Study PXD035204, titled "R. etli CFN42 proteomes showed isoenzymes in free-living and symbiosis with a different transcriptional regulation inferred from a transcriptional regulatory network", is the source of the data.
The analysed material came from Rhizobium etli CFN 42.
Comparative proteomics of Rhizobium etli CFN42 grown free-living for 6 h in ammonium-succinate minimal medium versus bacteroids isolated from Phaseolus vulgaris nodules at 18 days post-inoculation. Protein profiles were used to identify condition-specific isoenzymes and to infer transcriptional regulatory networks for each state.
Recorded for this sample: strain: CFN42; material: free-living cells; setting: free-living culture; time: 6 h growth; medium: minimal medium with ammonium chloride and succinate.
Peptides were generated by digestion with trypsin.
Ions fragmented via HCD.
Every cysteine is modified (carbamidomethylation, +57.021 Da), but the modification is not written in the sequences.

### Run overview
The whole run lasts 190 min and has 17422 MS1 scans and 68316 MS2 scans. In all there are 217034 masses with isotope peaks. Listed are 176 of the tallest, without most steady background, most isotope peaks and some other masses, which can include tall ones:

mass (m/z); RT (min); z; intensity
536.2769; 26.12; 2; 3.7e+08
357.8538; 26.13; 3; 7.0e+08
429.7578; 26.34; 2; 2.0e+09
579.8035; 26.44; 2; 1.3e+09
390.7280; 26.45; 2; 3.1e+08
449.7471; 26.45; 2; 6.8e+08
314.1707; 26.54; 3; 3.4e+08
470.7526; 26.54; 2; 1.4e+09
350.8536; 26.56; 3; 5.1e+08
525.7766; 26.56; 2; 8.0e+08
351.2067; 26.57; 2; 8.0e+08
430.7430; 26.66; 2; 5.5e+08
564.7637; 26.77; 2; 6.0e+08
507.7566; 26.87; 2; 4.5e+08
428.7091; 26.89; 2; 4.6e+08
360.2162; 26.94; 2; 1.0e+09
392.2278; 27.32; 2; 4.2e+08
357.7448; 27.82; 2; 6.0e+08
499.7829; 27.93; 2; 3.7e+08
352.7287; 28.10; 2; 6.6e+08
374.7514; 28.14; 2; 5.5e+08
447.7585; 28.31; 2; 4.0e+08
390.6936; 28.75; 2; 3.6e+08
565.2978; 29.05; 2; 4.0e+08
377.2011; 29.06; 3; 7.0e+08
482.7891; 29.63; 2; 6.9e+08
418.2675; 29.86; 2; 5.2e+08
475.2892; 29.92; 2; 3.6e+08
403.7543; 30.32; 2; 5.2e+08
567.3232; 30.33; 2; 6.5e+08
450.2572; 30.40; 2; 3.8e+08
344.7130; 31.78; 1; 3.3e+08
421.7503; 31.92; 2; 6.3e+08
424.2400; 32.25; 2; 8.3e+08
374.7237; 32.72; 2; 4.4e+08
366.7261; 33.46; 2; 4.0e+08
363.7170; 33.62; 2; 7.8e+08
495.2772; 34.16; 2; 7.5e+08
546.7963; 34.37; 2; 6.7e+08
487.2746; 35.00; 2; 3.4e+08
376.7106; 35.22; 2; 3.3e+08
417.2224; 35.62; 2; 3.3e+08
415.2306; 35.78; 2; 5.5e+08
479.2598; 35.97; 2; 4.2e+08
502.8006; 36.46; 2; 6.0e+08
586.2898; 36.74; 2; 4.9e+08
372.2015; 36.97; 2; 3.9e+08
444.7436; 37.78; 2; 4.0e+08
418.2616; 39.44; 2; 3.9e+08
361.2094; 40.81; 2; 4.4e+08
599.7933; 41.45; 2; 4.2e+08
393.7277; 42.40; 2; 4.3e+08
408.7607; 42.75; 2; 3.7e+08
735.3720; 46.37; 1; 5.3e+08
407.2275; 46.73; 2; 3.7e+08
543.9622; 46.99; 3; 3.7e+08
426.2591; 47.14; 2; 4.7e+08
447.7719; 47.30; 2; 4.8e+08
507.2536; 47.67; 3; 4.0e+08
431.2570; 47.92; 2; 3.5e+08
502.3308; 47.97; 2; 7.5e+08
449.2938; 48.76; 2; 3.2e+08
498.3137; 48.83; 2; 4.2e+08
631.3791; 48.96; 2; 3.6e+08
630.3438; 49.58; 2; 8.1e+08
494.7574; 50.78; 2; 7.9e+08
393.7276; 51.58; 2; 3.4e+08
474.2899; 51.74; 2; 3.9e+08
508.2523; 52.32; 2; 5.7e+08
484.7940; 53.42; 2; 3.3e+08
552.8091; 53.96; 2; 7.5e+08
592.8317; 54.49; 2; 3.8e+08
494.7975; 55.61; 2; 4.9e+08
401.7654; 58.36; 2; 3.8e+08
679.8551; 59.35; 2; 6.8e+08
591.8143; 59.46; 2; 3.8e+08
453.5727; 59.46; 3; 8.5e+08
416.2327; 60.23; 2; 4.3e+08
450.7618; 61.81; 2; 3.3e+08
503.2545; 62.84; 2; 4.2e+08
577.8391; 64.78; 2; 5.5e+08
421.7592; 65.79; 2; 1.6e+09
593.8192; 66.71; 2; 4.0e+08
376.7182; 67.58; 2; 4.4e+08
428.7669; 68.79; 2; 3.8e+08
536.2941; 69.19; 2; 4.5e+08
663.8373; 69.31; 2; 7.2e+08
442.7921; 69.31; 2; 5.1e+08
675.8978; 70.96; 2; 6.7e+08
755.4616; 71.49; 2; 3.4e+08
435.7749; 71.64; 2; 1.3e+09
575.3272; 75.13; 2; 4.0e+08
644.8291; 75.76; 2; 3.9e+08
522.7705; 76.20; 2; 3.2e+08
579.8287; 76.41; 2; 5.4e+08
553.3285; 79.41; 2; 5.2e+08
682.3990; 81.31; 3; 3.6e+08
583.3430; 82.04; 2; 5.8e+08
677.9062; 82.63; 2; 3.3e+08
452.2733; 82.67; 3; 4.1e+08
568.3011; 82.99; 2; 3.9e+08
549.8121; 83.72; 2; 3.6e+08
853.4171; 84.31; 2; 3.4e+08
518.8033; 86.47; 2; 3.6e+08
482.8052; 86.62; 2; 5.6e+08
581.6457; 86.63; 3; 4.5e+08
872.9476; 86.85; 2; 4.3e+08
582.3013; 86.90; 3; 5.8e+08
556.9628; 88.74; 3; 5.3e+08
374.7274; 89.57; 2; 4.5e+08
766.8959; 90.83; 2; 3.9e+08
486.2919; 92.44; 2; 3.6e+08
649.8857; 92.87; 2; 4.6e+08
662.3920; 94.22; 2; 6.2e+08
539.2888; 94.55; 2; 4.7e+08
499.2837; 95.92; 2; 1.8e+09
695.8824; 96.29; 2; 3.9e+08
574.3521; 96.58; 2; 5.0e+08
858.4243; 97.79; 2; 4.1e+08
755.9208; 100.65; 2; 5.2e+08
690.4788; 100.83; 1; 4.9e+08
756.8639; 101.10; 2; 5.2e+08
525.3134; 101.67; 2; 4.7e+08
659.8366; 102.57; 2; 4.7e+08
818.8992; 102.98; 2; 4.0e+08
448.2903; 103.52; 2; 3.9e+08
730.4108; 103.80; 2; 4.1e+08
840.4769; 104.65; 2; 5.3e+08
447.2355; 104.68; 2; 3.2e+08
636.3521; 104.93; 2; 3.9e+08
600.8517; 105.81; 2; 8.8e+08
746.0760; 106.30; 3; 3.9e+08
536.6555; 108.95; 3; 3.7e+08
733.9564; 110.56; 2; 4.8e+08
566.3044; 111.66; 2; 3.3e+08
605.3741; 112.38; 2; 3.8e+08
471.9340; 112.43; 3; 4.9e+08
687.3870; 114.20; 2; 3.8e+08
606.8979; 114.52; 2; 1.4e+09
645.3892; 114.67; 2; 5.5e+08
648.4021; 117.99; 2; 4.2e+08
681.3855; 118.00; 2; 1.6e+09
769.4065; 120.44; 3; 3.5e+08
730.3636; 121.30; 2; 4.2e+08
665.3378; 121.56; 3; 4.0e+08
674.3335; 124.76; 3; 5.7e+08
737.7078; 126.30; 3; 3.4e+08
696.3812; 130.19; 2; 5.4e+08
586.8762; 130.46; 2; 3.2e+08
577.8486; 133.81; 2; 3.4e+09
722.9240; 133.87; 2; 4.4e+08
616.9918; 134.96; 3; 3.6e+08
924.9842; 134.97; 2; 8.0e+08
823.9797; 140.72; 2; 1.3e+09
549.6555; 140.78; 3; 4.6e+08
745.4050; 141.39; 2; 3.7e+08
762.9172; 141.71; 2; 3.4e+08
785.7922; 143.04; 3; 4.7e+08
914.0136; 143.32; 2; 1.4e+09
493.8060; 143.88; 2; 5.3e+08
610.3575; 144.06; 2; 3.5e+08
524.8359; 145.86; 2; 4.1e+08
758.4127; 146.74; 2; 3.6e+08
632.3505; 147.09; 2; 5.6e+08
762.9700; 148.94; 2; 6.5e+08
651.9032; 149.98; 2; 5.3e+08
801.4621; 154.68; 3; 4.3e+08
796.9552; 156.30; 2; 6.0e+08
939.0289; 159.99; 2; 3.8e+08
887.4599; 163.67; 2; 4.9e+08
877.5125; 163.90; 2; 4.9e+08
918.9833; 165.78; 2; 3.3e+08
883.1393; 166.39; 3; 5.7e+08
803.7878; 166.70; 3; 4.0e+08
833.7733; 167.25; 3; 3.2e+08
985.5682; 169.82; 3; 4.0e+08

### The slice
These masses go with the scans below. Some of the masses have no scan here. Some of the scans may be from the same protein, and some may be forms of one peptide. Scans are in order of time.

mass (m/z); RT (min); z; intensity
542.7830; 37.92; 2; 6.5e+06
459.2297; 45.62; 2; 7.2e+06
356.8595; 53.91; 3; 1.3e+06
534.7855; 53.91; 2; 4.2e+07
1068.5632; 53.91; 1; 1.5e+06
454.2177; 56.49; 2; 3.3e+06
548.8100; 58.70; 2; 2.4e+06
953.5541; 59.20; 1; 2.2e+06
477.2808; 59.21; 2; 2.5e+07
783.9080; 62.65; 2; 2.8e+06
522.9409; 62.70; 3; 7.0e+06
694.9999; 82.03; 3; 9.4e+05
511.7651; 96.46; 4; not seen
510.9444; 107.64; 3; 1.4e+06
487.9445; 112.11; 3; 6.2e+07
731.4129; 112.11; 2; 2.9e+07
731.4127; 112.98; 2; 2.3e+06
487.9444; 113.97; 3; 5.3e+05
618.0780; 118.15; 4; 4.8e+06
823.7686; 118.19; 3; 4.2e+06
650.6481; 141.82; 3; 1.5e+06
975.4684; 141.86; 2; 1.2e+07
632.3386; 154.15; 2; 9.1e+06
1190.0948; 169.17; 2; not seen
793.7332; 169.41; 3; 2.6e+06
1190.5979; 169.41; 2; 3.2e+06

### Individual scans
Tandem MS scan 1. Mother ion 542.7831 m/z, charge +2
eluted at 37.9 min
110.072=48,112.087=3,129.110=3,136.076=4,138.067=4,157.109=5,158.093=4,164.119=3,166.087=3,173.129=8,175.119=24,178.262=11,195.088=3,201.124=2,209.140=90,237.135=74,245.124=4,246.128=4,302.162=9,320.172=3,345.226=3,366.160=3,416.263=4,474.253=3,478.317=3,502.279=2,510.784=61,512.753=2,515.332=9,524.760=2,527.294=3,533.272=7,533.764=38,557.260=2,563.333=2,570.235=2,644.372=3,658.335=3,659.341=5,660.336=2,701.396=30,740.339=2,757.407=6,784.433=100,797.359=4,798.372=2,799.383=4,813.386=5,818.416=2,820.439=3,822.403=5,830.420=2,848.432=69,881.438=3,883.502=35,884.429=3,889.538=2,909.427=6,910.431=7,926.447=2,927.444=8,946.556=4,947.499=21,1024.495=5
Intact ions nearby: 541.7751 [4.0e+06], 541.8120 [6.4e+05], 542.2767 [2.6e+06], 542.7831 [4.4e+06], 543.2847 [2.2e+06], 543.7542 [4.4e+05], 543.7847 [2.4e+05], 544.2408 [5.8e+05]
Annotated peaks: 175.119: y1, 345.226: y3, 416.263: y4, 515.332: y5, 644.372: y6, 701.396: y7, 848.432: y8, 947.499: y9, 474.253: y9++, 237.135: b2, 570.235: b5, 740.339: b7, 797.359: b8, 157.109: y1-H2O, 158.093: y1-NH3, 784.433: y8-CH4SO, 830.420: y8-H2O, 883.502: y9-CH4SO, 320.172: b3-CH4SO, 366.160: b3-H2O, 209.140: a2, 510.784: precursor-CH4SO++, 110.072: Imm-H, 112.087: Imm-R-NH3
What it could be: {"HVM(ox)GEVAGIR": 0.99}

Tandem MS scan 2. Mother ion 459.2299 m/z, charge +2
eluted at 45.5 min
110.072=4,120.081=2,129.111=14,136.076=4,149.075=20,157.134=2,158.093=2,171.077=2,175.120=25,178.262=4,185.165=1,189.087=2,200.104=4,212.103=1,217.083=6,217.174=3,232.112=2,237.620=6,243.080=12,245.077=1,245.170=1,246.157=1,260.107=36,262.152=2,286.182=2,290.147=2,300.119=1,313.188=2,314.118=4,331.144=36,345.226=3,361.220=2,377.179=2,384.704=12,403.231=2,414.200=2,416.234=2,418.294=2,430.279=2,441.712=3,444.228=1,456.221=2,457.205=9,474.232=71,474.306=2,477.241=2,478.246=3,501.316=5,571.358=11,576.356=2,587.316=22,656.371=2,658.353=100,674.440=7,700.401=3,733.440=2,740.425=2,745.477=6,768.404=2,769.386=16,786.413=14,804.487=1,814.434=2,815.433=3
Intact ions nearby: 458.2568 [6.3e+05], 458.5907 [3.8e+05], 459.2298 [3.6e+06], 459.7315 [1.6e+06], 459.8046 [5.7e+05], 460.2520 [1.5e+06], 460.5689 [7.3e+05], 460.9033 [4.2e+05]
Annotated peaks: 175.120: y1, 290.147: y2, 377.179: y3, 474.232: y4, 237.620: y4++, 587.316: y5, 658.353: y6, 786.413: y7, 260.107: b2, 331.144: b3, 444.228: b4, 158.093: y1-NH3, 456.221: y4-H2O, 457.205: y4-NH3, 768.404: y7-H2O, 769.386: y7-NH3, 384.704: y7-H2O++, 243.080: b2-NH3, 314.118: b3-NH3, 232.112: a2, 416.234: a4, 200.104: int(QA), 300.119: int(PSD), 313.188: int(QAL)
What it could be: {"MQALPSDR": 0.99}

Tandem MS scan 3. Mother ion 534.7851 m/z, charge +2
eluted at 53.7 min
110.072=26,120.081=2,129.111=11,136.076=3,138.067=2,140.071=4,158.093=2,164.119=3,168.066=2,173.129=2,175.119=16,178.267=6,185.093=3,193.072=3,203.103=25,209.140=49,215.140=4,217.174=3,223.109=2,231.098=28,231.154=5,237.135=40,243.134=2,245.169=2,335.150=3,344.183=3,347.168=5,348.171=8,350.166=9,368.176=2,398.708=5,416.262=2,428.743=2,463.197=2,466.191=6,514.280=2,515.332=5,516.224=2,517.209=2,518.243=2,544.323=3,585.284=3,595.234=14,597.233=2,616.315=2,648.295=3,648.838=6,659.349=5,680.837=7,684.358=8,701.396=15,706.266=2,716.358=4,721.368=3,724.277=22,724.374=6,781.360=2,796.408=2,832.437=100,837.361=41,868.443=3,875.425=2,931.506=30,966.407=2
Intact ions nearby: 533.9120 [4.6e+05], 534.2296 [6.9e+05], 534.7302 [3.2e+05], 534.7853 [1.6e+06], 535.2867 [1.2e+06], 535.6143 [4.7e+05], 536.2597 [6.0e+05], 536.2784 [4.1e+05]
Against scan 1, this peptide measures about 16.00 Da lighter. The peaks in common include that scan's b2, y1, y4, y5 and y7. Shifted by that mass: that scan's y8 to 832.437, y9 to 931.506.
Annotated peaks: 175.119: y1, 416.262: y4, 515.332: y5, 701.396: y7, 832.437: y8, 931.506: y9, 237.135: b2, 368.176: b3, 158.093: y1-NH3, 350.166: b3-H2O, 209.140: a2, 110.072: Imm-H
What it could be: {"HVMGEVAGIR": 0.99}
Likely interfering peptide: TELEEMCR/2 at m/z 534.23, with 231.098: b2, 335.150: y2, 344.183: b3, 466.191: y3, 595.234: y4, 724.277: y5, 837.361: y6, 966.407: y7

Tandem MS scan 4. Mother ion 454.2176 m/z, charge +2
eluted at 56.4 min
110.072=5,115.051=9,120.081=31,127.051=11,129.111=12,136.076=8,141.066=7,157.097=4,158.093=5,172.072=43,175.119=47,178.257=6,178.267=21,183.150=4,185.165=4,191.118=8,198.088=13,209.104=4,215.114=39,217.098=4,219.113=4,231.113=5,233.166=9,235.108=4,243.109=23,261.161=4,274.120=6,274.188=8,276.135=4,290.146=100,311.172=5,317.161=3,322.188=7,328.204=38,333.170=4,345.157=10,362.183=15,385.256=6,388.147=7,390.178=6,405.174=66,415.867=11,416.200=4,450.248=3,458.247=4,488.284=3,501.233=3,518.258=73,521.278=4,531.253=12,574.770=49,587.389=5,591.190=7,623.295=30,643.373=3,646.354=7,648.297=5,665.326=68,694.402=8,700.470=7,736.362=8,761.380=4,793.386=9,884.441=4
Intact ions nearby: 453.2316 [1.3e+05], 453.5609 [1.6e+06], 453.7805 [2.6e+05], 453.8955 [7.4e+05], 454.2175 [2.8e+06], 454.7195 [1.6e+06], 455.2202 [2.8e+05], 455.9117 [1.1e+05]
Annotated peaks: 175.119: y1, 290.146: y2, 405.174: y3, 518.258: y4, 665.326: y5, 333.170: y5++, 736.362: y6, 793.386: y7, 115.051: b2, 172.072: b3, 243.109: b4, 390.178: b5, 158.093: y1-NH3, 388.147: y3-NH3, 501.233: y4-NH3, 648.297: y5-NH3, 215.114: a4, 362.183: a5, 191.118: int(AF-CO), 219.113: int(AF), 233.166: int(FL-CO), 261.161: int(FL), 276.135: int(GAF), 120.081: Imm-F
What it could be: {"GGGAFLN(deam)DR": 0.90, "GGGAFIN(deam)DR": 0.05}

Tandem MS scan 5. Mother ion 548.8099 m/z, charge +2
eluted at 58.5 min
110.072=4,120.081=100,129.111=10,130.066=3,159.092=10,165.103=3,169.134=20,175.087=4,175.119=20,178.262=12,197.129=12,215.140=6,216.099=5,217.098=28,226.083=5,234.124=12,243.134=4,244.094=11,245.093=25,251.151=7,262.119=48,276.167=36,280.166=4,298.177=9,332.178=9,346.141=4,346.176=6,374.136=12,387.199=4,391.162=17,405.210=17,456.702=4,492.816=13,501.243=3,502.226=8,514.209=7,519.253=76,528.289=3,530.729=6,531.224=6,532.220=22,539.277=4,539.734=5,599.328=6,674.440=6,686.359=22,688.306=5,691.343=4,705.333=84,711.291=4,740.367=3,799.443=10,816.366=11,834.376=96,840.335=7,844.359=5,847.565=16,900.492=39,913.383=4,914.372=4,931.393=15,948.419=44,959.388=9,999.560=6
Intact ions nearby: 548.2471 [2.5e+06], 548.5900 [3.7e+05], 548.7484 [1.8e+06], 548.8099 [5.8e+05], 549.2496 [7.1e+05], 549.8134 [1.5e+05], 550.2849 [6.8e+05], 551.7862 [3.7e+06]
Annotated peaks: 175.119: y1, 528.289: y5, 599.328: y6, 686.359: y7, 799.443: y8, 900.492: y9, 999.560: y10, 197.129: b2, 298.177: b3, 280.166: b3-H2O, 169.134: a2
What it could be: {"PVTISAANAPR": 0.90}

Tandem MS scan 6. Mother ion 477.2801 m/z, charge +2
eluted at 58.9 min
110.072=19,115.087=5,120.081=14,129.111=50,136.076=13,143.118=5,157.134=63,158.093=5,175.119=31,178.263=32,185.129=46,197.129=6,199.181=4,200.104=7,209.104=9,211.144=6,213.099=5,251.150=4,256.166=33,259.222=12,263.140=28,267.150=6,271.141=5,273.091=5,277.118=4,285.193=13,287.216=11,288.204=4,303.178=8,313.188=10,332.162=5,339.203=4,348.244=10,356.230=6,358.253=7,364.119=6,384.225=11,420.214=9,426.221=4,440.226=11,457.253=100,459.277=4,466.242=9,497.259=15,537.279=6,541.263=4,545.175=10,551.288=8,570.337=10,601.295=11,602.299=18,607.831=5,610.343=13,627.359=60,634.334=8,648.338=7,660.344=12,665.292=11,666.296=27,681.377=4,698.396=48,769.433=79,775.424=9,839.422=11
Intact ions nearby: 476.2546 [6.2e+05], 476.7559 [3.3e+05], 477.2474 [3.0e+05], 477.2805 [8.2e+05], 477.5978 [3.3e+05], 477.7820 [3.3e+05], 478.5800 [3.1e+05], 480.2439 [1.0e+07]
Annotated peaks: 175.119: y1, 457.253: y4, 570.337: y5, 627.359: y6, 698.396: y7, 769.433: y8, 185.129: b2, 256.166: b3, 384.225: b5, 158.093: y1-NH3, 440.226: y4-NH3, 157.134: a2, 356.230: a5, 200.104: int(AAG), 211.144: int(IP), 313.188: int(LAAG), 339.203: int(AGIP)
What it could be: {"ALAAGIPANR": 0.99}

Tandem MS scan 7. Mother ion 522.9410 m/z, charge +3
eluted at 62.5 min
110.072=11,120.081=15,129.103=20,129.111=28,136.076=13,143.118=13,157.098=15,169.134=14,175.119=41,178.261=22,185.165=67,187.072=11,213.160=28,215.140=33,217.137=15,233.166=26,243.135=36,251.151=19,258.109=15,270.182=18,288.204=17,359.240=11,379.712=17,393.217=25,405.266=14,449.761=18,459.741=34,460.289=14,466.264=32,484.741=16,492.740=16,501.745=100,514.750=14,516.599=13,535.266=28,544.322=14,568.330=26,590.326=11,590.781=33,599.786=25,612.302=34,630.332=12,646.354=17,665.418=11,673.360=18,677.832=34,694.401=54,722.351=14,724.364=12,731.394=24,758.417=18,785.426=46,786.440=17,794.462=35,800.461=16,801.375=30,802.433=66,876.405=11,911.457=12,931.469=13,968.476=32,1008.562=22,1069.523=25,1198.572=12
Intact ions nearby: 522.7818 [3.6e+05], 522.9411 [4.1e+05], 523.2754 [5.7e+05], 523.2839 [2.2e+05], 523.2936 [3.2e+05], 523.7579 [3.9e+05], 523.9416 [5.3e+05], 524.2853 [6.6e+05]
Annotated peaks: 175.119: y1, 288.204: y2, 359.240: y3, 460.289: y4, 694.401: y6, 911.457: y8, 968.476: y9, 484.741: y9++, 1069.523: y10, 535.266: y10++, 1198.572: y11, 599.786: y11++, 677.832: y13++, 213.160: b2, 270.182: b3, 590.781: y11-H2O++, 185.165: a2, 110.072: Imm-H
What it could be: {"IVGVETGGCPHTAIR": 0.99}

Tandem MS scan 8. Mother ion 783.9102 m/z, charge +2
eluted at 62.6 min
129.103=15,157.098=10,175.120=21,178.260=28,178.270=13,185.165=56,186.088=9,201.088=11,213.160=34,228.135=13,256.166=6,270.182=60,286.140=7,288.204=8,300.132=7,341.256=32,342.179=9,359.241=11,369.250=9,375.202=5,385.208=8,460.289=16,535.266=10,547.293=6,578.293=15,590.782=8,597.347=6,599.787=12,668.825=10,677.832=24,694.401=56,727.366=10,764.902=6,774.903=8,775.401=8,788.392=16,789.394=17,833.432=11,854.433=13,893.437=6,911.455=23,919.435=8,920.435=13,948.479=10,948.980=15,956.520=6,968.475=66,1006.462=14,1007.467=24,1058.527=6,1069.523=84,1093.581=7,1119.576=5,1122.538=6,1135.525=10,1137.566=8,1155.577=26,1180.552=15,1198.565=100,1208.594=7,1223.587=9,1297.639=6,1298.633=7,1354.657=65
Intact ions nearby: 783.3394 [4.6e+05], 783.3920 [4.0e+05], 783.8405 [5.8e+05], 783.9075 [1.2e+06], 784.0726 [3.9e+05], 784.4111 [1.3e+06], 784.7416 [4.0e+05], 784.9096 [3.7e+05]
The same neutral mass as scan 7, at another charge and at about the same time. Shared peaks include that scan's y6, y8, y9, y10, y10++, y11, y11++ and y13++.
Annotated peaks: 175.120: y1, 288.204: y2, 359.241: y3, 460.289: y4, 597.347: y5, 694.401: y6, 854.433: y7, 911.455: y8, 968.475: y9, 1069.523: y10, 535.266: y10++, 1198.565: y11, 599.787: y11++, 1297.639: y12, 1354.657: y13, 677.832: y13++, 727.366: y14++, 213.160: b2, 270.182: b3, 369.250: b4, 893.437: y8-H2O, 1180.552: y11-H2O, 590.782: y11-H2O++, 668.825: y13-H2O++, 185.165: a2, 341.256: a4, 774.903: precursor-H2O++, 775.401: precursor-NH3++, 129.103: int(VG-CO), 157.098: int(VG), 256.166: int(VGV), 286.140: int(GVE), 385.208: int(VGVE), 1298.633: y12 M+1
What it could be: {"IVGVETGGCPHTAIR": 0.99}
Likely interfering peptide: AEACQSMGGDALAER/2 at m/z 783.34, with 201.088: b2, 375.202: y3, 788.392: y8, 919.435: y9, 1006.462: y10

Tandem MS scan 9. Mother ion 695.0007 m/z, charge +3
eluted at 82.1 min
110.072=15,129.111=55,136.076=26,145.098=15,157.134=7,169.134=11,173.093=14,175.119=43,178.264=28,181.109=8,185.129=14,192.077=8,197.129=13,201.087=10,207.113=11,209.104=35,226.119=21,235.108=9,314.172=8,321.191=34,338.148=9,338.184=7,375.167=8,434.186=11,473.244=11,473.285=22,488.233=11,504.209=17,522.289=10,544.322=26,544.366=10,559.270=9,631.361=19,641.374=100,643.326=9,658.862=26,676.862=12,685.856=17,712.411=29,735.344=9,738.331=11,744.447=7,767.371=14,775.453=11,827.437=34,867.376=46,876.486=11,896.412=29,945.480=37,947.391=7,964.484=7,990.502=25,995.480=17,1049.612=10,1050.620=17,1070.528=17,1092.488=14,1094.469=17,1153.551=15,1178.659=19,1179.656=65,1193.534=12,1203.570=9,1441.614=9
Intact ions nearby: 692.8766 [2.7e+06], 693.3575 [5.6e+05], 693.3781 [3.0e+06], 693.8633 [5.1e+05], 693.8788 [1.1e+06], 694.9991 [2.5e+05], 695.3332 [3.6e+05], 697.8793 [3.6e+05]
Annotated peaks: 175.119: y1, 473.285: y5, 544.322: y6, 641.374: y7, 321.191: y7++, 712.411: y8, 827.437: y9, 990.502: y10, 173.093: b2, 738.331: b6, 867.376: b7, 1092.488: b9, 1441.614: b12, 145.098: a2, 226.119: int(PAG), 504.209: int(PQYD), 110.072: Imm-H, 136.076: Imm-Y
What it could be: {"TANWHQEPQYDAPAGGLAR selected as M+1": 0.99}

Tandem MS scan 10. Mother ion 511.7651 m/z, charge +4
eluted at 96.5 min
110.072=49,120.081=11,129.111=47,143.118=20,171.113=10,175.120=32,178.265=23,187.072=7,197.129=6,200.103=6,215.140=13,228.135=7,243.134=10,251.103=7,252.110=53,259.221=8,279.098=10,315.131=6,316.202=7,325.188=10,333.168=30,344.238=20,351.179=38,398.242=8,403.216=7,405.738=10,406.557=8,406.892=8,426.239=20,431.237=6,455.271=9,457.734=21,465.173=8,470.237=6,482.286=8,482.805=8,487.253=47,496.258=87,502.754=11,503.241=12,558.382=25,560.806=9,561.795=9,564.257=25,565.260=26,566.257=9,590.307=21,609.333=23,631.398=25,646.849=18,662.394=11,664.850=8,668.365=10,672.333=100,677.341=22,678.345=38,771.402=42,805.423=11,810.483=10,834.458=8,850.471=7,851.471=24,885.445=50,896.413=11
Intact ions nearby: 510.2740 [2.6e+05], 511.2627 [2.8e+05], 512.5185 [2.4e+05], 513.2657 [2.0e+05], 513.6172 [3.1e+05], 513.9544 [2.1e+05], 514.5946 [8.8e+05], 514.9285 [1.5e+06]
Annotated peaks: 175.120: y1, 482.286: y4, 668.365: y5, 805.423: y6, 403.216: y6++, 560.806: y9++, 609.333: y10++, 406.557: y10+++, 228.135: b2, 470.237: b4, 664.850: y11-H2O++, 110.072: Imm-H, 406.892: y10+++ M+1
What it could be: {"LNNQLDEPTTIHWHGLR": 0.90}

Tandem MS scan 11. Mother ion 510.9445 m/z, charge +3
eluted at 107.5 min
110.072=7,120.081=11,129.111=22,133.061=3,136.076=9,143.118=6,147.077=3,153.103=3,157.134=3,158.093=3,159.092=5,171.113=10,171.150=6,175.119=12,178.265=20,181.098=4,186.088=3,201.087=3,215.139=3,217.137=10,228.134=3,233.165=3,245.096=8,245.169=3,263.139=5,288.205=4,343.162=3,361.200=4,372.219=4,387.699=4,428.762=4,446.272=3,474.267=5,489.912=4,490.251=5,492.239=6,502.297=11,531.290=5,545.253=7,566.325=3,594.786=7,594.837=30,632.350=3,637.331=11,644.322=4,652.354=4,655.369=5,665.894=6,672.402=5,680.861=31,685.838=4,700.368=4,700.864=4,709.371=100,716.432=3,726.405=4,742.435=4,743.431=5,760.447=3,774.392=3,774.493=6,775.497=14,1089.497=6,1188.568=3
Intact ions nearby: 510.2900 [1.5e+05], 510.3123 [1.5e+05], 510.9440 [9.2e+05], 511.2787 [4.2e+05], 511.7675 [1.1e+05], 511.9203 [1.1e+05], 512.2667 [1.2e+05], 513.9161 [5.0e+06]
Annotated peaks: 175.119: y1, 743.431: y6, 372.219: y6++, 428.762: y7++, 502.297: y8++, 566.325: y9++, 594.837: y10++, 652.354: y11++, 680.861: y12++, 709.371: y13++, 171.113: b2, 228.134: b3, 343.162: b4, 158.093: y1-NH3, 655.369: y5-NH3, 726.405: y6-NH3, 700.368: y13-H2O++, 700.864: y13-NH3++, 153.103: b2-H2O, 143.118: a2, 186.088: int(GQ), 120.081: Imm-F
What it could be: {"LGGDGQFIAPFRPR": 0.99}

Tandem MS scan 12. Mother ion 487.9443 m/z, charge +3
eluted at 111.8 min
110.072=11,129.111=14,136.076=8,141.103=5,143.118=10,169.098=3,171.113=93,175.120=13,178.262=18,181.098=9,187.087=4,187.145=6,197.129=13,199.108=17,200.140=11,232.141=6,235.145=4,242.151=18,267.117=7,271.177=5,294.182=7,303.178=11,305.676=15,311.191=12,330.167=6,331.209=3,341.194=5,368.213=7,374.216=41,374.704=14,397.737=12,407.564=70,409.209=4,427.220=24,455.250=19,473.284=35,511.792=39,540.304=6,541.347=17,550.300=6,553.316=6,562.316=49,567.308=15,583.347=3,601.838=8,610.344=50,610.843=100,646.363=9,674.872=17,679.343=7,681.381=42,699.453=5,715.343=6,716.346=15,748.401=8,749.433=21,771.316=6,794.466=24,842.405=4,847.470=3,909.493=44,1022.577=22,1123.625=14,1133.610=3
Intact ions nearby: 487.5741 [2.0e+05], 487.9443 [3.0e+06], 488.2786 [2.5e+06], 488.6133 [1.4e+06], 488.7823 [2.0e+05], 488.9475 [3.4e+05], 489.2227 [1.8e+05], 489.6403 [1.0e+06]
Annotated peaks: 175.120: y1, 232.141: y2, 303.178: y3, 374.216: y4, 473.284: y5, 610.344: y6, 305.676: y6++, 681.381: y7, 341.194: y7++, 794.466: y8, 397.737: y8++, 909.493: y9, 455.250: y9++, 1022.577: y10, 511.792: y10++, 1123.625: y11, 562.316: y11++, 610.843: y12++, 407.564: y12+++, 646.363: y13++, 674.872: y14++, 171.113: b2, 242.151: b3, 553.316: y11-H2O++, 601.838: y12-H2O++, 143.118: a2, 141.103: int(AP-CO), 169.098: int(AP), 181.098: int(PT-H2O), 199.108: int(PT), 330.167: int(TLD), 427.220: int(PTLD), 540.304: int(PTLDL), 110.072: Imm-H
What it could be: {"LGAPTLDLAHVAAGR": 0.99}

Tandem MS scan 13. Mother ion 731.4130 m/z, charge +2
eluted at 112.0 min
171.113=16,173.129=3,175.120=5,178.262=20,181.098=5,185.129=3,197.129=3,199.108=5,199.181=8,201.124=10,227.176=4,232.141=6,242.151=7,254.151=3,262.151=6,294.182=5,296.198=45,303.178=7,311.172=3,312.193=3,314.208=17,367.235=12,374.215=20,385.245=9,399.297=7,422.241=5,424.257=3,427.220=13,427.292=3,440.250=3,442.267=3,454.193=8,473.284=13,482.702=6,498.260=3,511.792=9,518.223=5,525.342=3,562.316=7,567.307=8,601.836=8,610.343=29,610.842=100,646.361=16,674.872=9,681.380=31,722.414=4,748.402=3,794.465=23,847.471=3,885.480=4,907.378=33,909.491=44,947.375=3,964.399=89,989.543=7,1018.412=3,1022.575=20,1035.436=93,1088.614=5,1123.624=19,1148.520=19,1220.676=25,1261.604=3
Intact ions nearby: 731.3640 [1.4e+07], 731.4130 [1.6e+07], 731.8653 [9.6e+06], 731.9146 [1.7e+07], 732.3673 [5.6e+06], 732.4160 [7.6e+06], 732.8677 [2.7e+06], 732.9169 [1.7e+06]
Same neutral mass as scan 12, at another charge and at about the same time. The peaks in common include that scan's y9, y10, y10++, y11, y11++, y12++, y13++ and y14++.
Annotated peaks: 175.120: y1, 232.141: y2, 303.178: y3, 374.215: y4, 473.284: y5, 610.343: y6, 681.380: y7, 794.465: y8, 909.491: y9, 1022.575: y10, 511.792: y10++, 1123.624: y11, 562.316: y11++, 1220.676: y12, 610.842: y12++, 646.361: y13++, 674.872: y14++, 171.113: b2, 242.151: b3, 440.250: b5, 989.543: b10, 1088.614: b11, 601.836: y12-H2O++, 422.241: b5-H2O, 722.414: precursor-H2O++, 181.098: int(PT-H2O), 185.129: int(LA), 199.108: int(PT), 294.182: int(PTL-H2O), 312.193: int(PTL), 427.220: int(PTLD)
What it could be: {"LGAPTLDLAHVAAGR": 0.99}
Likely interfering peptide: LSLIAGPCQMESR/2 at m/z 731.36, with 201.124: b2, 262.151: y2, 314.208: b3, 427.292: b4, 907.378: y7, 964.399: y8, 1035.436: y9, 1148.520: y10, 1261.604: y11

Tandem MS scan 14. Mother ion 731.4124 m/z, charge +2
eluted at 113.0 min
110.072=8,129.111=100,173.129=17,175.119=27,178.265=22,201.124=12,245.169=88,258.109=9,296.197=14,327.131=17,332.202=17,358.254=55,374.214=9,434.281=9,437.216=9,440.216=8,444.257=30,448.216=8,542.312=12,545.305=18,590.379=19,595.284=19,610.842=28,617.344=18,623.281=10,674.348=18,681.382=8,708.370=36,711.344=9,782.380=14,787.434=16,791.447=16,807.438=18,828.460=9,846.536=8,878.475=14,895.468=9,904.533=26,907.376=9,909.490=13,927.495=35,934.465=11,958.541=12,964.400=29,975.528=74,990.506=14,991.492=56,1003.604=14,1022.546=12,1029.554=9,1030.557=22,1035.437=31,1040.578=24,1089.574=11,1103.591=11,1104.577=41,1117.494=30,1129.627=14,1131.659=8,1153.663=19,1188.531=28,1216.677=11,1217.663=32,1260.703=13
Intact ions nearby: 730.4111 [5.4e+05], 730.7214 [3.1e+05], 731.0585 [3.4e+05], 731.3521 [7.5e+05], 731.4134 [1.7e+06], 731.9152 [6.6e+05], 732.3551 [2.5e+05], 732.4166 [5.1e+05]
The same neutral mass as scan 12, in a different charge state. Shared peaks include scan 12's y1, y4, y7, y9 and y12++.
Annotated peaks: 175.119: y1, 374.214: y4, 681.382: y7, 909.490: y9, 610.842: y12++, 110.072: Imm-H
What it could be: {"LGAPTLDLAHVAAGR": 0.90}
Likely interfering peptide: AADDNPAVLFSGER/2 at m/z 731.35, with 258.109: b3, 448.216: y4, 595.284: y5, 708.370: y6, 807.438: y7, 878.475: y8, 975.528: y9, 1089.574: y10

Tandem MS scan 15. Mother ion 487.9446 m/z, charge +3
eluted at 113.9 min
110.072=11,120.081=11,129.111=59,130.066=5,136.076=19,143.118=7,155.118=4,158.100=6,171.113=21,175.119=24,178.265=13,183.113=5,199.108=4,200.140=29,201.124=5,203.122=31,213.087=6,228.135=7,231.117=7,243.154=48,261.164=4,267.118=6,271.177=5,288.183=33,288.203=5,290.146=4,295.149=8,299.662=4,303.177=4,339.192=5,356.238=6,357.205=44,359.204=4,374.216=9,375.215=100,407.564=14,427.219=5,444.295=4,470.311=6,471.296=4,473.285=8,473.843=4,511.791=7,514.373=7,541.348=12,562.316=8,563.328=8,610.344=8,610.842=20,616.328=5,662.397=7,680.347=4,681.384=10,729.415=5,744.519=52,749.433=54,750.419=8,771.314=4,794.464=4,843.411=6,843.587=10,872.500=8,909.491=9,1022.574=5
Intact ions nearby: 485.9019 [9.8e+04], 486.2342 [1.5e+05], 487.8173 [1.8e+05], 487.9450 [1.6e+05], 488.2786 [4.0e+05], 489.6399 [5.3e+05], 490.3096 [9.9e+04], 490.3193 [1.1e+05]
Same neutral mass as scan 13, in a different charge state, but 2 min later. The peaks in common include scan 13's y6, y7, y8, y9, y10, y10++, y11++ and y12++.
Annotated peaks: 175.119: y1, 303.177: y3, 374.216: y4, 473.285: y5, 610.344: y6, 681.384: y7, 794.464: y8, 909.491: y9, 1022.574: y10, 511.791: y10++, 562.316: y11++, 610.842: y12++, 407.564: y12+++, 171.113: b2, 143.118: a2, 110.072: Imm-H
What it could be: {"LGAPTLDLAHVAAGR": 0.99}

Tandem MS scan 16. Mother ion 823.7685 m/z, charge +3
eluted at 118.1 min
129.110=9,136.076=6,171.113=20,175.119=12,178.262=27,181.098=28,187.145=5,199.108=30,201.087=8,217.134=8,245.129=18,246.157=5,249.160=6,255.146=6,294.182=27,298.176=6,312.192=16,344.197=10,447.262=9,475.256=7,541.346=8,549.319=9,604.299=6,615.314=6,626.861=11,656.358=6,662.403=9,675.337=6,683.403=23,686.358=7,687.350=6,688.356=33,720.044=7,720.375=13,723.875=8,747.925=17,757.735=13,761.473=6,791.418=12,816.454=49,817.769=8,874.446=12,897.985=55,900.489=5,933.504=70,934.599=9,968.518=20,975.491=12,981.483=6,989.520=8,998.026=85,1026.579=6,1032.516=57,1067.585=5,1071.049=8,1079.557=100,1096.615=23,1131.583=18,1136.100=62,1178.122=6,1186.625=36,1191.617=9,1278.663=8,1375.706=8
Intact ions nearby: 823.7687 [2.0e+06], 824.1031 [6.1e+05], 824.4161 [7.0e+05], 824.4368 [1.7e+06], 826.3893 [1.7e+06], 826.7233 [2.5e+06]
Relative to scan 5, the neutral mass is about 1372.68 Da heavier. Recurring here: that scan's y1, y7 and y9.
Annotated peaks: 175.119: y1, 686.358: y7, 900.489: y9, 1096.615: y11, 626.861: y12++, 683.403: y13++, 747.925: y14++, 816.454: y15++, 897.985: y16++, 933.504: y17++, 998.026: y18++, 1079.557: y19++, 720.044: y19+++, 1136.100: y20++, 757.735: y20+++, 1186.625: y21++, 791.418: y21+++, 199.108: b2, 312.192: b3, 475.256: b4, 604.299: b5, 675.337: b6, 687.350: b11++, 255.146: y2-NH3, 989.520: y18-NH3++, 1071.049: y19-NH3++, 181.098: b2-H2O, 294.182: b3-H2O, 171.113: a2, 447.262: a4, 817.769: precursor-H2O+++, 201.087: int(EA), 298.176: int(PVT), 136.076: Imm-Y, 720.375: y19+++ M+1
What it could be: {"PTLYEAYHEIRPVTISAANAPR": 0.99}

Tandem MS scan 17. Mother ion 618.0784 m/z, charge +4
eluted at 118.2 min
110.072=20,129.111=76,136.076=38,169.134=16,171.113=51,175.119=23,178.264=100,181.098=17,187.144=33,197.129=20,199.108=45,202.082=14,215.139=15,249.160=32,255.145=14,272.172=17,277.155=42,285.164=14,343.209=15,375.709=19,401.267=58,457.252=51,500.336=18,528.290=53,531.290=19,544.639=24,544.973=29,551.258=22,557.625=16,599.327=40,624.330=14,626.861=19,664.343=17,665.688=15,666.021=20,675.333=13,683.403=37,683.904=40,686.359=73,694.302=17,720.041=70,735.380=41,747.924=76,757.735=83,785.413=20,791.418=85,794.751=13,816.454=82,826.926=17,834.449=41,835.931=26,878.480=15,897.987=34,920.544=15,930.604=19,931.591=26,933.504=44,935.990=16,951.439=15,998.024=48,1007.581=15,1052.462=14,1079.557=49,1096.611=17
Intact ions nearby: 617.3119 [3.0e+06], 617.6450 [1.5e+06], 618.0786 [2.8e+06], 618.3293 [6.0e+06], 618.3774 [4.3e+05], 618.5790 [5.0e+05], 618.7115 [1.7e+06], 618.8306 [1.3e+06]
The same neutral mass as scan 16, at another charge and at about the same time. Recurring here: that scan's y15++, y16++, y17++, y18++, y19++, y19+++, y20+++ and y21+++.
Annotated peaks: 175.119: y1, 272.172: y2, 343.209: y3, 457.252: y4, 528.290: y5, 599.327: y6, 686.359: y7, 1096.611: y11, 626.861: y12++, 683.403: y13++, 747.924: y14++, 816.454: y15++, 544.639: y15+++, 897.987: y16++, 933.504: y17++, 998.024: y18++, 665.688: y18+++, 1079.557: y19++, 720.041: y19+++, 757.735: y20+++, 791.418: y21+++, 199.108: b2, 675.333: b6, 785.413: b13++, 835.931: b14++, 557.625: b14+++, 935.990: b16++, 624.330: b16+++, 255.145: y2-NH3, 181.098: b2-H2O, 826.926: b14-H2O++, 171.113: a2, 169.134: int(PV-CO), 187.144: int(TL-CO), 197.129: int(PV), 215.139: int(TL), 249.160: int(LY-CO), 277.155: int(LY), 110.072: Imm-H, 136.076: Imm-Y, 544.973: y15+++ M+1, 666.021: y18+++ M+1, 683.904: y13++ M+1
What it could be: {"PTLYEAYHEIRPVTISAANAPR": 0.99}

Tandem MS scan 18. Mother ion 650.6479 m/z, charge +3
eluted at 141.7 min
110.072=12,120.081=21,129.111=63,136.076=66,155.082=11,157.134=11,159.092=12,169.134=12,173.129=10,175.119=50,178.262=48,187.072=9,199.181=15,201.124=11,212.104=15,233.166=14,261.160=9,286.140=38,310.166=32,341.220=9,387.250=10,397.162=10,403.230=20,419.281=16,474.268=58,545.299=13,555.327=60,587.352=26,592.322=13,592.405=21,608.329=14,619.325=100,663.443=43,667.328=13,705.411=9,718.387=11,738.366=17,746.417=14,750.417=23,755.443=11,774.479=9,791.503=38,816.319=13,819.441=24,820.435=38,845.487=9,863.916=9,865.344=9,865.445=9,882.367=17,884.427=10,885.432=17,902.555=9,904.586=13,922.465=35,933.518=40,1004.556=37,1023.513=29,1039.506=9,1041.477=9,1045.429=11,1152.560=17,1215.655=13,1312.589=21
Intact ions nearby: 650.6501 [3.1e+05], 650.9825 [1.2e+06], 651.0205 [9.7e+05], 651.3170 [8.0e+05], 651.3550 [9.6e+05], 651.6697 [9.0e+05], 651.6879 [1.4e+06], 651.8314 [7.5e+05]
Annotated peaks: 175.119: y1, 403.230: y3, 474.268: y4, 587.352: y5, 750.417: y6, 865.445: y7, 922.465: y8, 1023.513: y9, 1152.560: y10, 1312.589: y11, 187.072: b2, 286.140: b3, 136.076: Imm-Y
What it could be: {"ADVVGPVCETGDYLALDR": 0.99}
Likely interfering peptide: NNIHIIDLAQTVPM(ox)LSR/3 at m/z 651.02, with 592.322: b5, 619.325: y5, 705.411: b6, 819.441: y7, 820.435: b7, 933.518: b8, 1004.556: b9

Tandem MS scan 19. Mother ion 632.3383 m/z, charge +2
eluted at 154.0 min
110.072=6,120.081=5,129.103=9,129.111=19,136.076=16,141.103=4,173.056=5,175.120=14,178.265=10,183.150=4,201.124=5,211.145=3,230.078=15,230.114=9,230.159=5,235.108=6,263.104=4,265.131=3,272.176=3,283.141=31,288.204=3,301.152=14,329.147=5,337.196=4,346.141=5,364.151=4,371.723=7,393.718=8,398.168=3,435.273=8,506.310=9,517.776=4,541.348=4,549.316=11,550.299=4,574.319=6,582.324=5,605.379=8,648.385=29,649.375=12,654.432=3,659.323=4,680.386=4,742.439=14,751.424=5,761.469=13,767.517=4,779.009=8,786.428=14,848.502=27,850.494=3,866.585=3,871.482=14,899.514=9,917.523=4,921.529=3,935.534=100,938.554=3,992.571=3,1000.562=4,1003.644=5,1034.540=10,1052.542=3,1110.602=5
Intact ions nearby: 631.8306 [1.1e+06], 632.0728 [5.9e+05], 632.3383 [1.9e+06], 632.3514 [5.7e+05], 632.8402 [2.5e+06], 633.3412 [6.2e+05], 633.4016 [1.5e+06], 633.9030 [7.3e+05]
Annotated peaks: 175.120: y1, 288.204: y2, 435.273: y3, 549.316: y4, 648.385: y5, 761.469: y6, 848.502: y7, 935.534: y8, 173.056: b2, 230.078: b3, 329.147: b4, 917.523: y8-H2O, 398.168: b5-H2O, 301.152: a4, 201.124: int(SI), 120.081: Imm-F
What it could be: {"GDGVSSIVNFLR": 0.99}
Likely interfering peptide: DFTLHVDFLR/2 at m/z 631.83, with 263.104: b2, 364.151: b3, 550.299: y4, 786.428: y6, 899.514: y7, 1000.562: y8

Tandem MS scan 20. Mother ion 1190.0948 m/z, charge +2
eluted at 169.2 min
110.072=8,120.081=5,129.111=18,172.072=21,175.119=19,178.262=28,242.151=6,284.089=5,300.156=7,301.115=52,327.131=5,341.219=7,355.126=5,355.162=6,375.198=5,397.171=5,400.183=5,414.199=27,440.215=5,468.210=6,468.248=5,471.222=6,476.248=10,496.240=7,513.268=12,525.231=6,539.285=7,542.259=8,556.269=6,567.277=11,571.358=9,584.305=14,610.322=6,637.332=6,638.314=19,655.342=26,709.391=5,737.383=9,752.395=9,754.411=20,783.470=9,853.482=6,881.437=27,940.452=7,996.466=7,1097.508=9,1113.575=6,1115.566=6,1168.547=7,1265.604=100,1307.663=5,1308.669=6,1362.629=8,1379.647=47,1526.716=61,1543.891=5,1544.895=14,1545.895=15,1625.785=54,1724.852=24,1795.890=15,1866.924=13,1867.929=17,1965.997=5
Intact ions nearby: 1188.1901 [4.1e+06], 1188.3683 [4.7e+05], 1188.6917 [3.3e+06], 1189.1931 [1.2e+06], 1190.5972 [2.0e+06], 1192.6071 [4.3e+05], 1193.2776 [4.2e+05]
Annotated peaks: 175.119: y1, 375.198: y3, 476.248: y4, 752.395: y6, 881.437: y7, 996.466: y8, 1097.508: y9, 1168.547: y10, 1265.604: y11, 1379.647: y12, 1526.716: y13, 1625.785: y14, 1724.852: y15, 1795.890: y16, 1866.924: y17, 1965.997: y18, 172.072: b2, 301.115: b3, 414.199: b4, 513.268: b5, 584.305: b6, 655.342: b7, 754.411: b8, 853.482: b9, 1362.629: y12-NH3, 284.089: b3-NH3, 397.171: b4-NH3, 496.240: b5-NH3, 567.277: b6-NH3, 637.332: b7-H2O, 638.314: b7-NH3, 737.383: b8-NH3, 242.151: int(VAA), 300.156: int(GEI), 341.219: int(VAAV), 120.081: Imm-F, 1867.929: y17 M+1
What it could be: {"NGEIVAAVVFNPATDELYTAER": 0.99}

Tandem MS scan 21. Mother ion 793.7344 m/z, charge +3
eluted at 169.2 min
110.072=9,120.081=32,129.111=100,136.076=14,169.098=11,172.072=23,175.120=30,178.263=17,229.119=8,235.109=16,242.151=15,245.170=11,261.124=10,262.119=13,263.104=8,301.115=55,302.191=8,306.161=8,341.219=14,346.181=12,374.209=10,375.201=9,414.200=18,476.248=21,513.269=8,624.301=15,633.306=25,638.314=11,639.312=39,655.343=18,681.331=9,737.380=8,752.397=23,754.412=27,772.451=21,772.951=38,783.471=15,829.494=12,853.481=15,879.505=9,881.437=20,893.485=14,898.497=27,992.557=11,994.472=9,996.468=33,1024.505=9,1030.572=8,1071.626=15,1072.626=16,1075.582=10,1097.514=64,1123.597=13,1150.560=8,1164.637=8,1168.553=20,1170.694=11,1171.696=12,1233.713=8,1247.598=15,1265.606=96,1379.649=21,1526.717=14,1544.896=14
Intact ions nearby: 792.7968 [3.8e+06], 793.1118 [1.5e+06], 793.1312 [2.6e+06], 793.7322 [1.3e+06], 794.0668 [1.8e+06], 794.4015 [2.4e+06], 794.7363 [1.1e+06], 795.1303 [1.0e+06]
The same neutral mass as scan 20, at another charge and at about the same time. Recurring here: that scan's y6, y7, y8, y9, y10, y11, y12 and y13.
Annotated peaks: 175.120: y1, 375.201: y3, 476.248: y4, 639.312: y5, 752.397: y6, 881.437: y7, 996.468: y8, 1097.514: y9, 1168.553: y10, 1265.606: y11, 633.306: y11++, 1379.649: y12, 1526.717: y13, 172.072: b2, 301.115: b3, 414.200: b4, 513.269: b5, 655.343: b7, 754.412: b8, 853.481: b9, 1247.598: y11-H2O, 624.301: y11-H2O++, 638.314: b7-NH3, 737.380: b8-NH3, 169.098: int(PA), 242.151: int(VAA), 262.119: int(FN), 341.219: int(VAAV), 120.081: Imm-F, 136.076: Imm-Y
What it could be: {"NGEIVAAVVFNPATDELYTAER": 0.99}

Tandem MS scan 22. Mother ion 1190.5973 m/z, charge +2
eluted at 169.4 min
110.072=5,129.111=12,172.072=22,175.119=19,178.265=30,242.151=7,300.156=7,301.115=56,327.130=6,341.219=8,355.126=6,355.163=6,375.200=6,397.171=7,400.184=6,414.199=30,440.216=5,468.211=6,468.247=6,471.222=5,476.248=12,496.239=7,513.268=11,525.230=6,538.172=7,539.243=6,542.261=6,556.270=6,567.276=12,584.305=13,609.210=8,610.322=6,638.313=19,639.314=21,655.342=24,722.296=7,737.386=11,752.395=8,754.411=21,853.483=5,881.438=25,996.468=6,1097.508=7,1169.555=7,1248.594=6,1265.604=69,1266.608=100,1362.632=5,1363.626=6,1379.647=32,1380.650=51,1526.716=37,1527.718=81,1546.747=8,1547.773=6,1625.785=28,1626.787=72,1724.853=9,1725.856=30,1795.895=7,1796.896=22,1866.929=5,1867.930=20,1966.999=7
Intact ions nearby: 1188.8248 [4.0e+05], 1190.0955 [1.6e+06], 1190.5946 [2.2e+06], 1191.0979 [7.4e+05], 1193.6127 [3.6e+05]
Annotated peaks: 175.119: y1, 375.200: y3, 476.248: y4, 639.314: y5, 752.395: y6, 881.438: y7, 996.468: y8, 1097.508: y9, 1265.604: y11, 1379.647: y12, 1526.716: y13, 1625.785: y14, 1724.853: y15, 1795.895: y16, 1866.929: y17, 172.072: b2, 301.115: b3, 414.199: b4, 513.268: b5, 584.305: b6, 655.342: b7, 754.411: b8, 853.483: b9, 1362.632: y12-NH3, 397.171: b4-NH3, 496.239: b5-NH3, 567.276: b6-NH3, 638.313: b7-NH3, 737.386: b8-NH3, 242.151: int(VAA), 300.156: int(GEI), 341.219: int(VAAV), 1266.608: y11 M+1, 1363.626: y12-NH3 M+1, 1380.650: y12 M+1, 1527.718: y13 M+1, 1626.787: y14 M+1, 1725.856: y15 M+1, 1796.896: y16 M+1, 1867.930: y17 M+1
What it could be: {"NGEIVAAVVFNPATDELYTAER selected as M+1": 0.99}

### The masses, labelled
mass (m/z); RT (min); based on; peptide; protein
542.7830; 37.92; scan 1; HVM(ox)GEVAGIR; suhBch
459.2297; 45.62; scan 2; MQALPSDR; ureG
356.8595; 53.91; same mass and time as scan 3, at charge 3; HVMGEVAGIR; suhBch
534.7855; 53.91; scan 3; HVMGEVAGIR; suhBch
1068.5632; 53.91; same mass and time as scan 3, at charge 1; HVMGEVAGIR; suhBch
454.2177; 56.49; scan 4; GGGAFLN(deam)DR; suhBch
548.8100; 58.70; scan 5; PVTISAANAPR; lysA
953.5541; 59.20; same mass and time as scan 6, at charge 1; ALAAGIPANR; lysA
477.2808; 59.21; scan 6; ALAAGIPANR; lysA
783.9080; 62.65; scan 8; IVGVETGGCPHTAIR; ureG
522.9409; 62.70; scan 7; IVGVETGGCPHTAIR; ureG
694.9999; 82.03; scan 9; TANWHQEPQYDAPAGGLAR selected as M+1; Probable metallo-oxidoreductase protein (Q2KA37)
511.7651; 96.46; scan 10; LNNQLDEPTTIHWHGLR; Probable metallo-oxidoreductase protein (Q2KA37)
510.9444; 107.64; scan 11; LGGDGQFIAPFRPR; Probable metallo-oxidoreductase protein (Q2KA37)
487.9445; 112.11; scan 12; LGAPTLDLAHVAAGR; suhBch
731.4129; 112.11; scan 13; LGAPTLDLAHVAAGR; suhBch
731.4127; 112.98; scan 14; LGAPTLDLAHVAAGR; suhBch
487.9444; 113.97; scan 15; LGAPTLDLAHVAAGR; suhBch
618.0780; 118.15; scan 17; PTLYEAYHEIRPVTISAANAPR; lysA
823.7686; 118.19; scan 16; PTLYEAYHEIRPVTISAANAPR; lysA
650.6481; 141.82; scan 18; ADVVGPVCETGDYLALDR; lysA
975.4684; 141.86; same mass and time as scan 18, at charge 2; ADVVGPVCETGDYLALDR; lysA
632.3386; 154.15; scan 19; GDGVSSIVNFLR; ureG
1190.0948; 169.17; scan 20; NGEIVAAVVFNPATDELYTAER; suhBch
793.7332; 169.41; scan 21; NGEIVAAVVFNPATDELYTAER; suhBch
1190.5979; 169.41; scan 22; NGEIVAAVVFNPATDELYTAER selected as M+1; suhBch

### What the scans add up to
- Scans 1, 3, 4, 12, 13, 14, 15, 20, 21 and 22: 4 peptides of Inositol-1-monophosphatase (suhBch, Q2K4G6). These scans cover residues 110-140, 176-185 and 187-201 of its 266 residues.
- Scans 2, 7, 8 and 19: 3 peptides of Urease accessory protein UreG (ureG, Q2K522). These scans cover residues 56-78 and 187-198 of its 203 residues.
- Scans 5, 6, 16, 17 and 18: 4 peptides of Diaminopimelate decarboxylase (lysA, Q2K3P1). These scans cover residues 89-98, 315-336 and 339-356 of its 422 residues.
- Scans 9, 10 and 11: 3 peptides of Probable metallo-oxidoreductase protein (RHE_CH01496, Q2KA37). These scans cover residues 83-99, 176-189 and 202-220 of its 463 residues.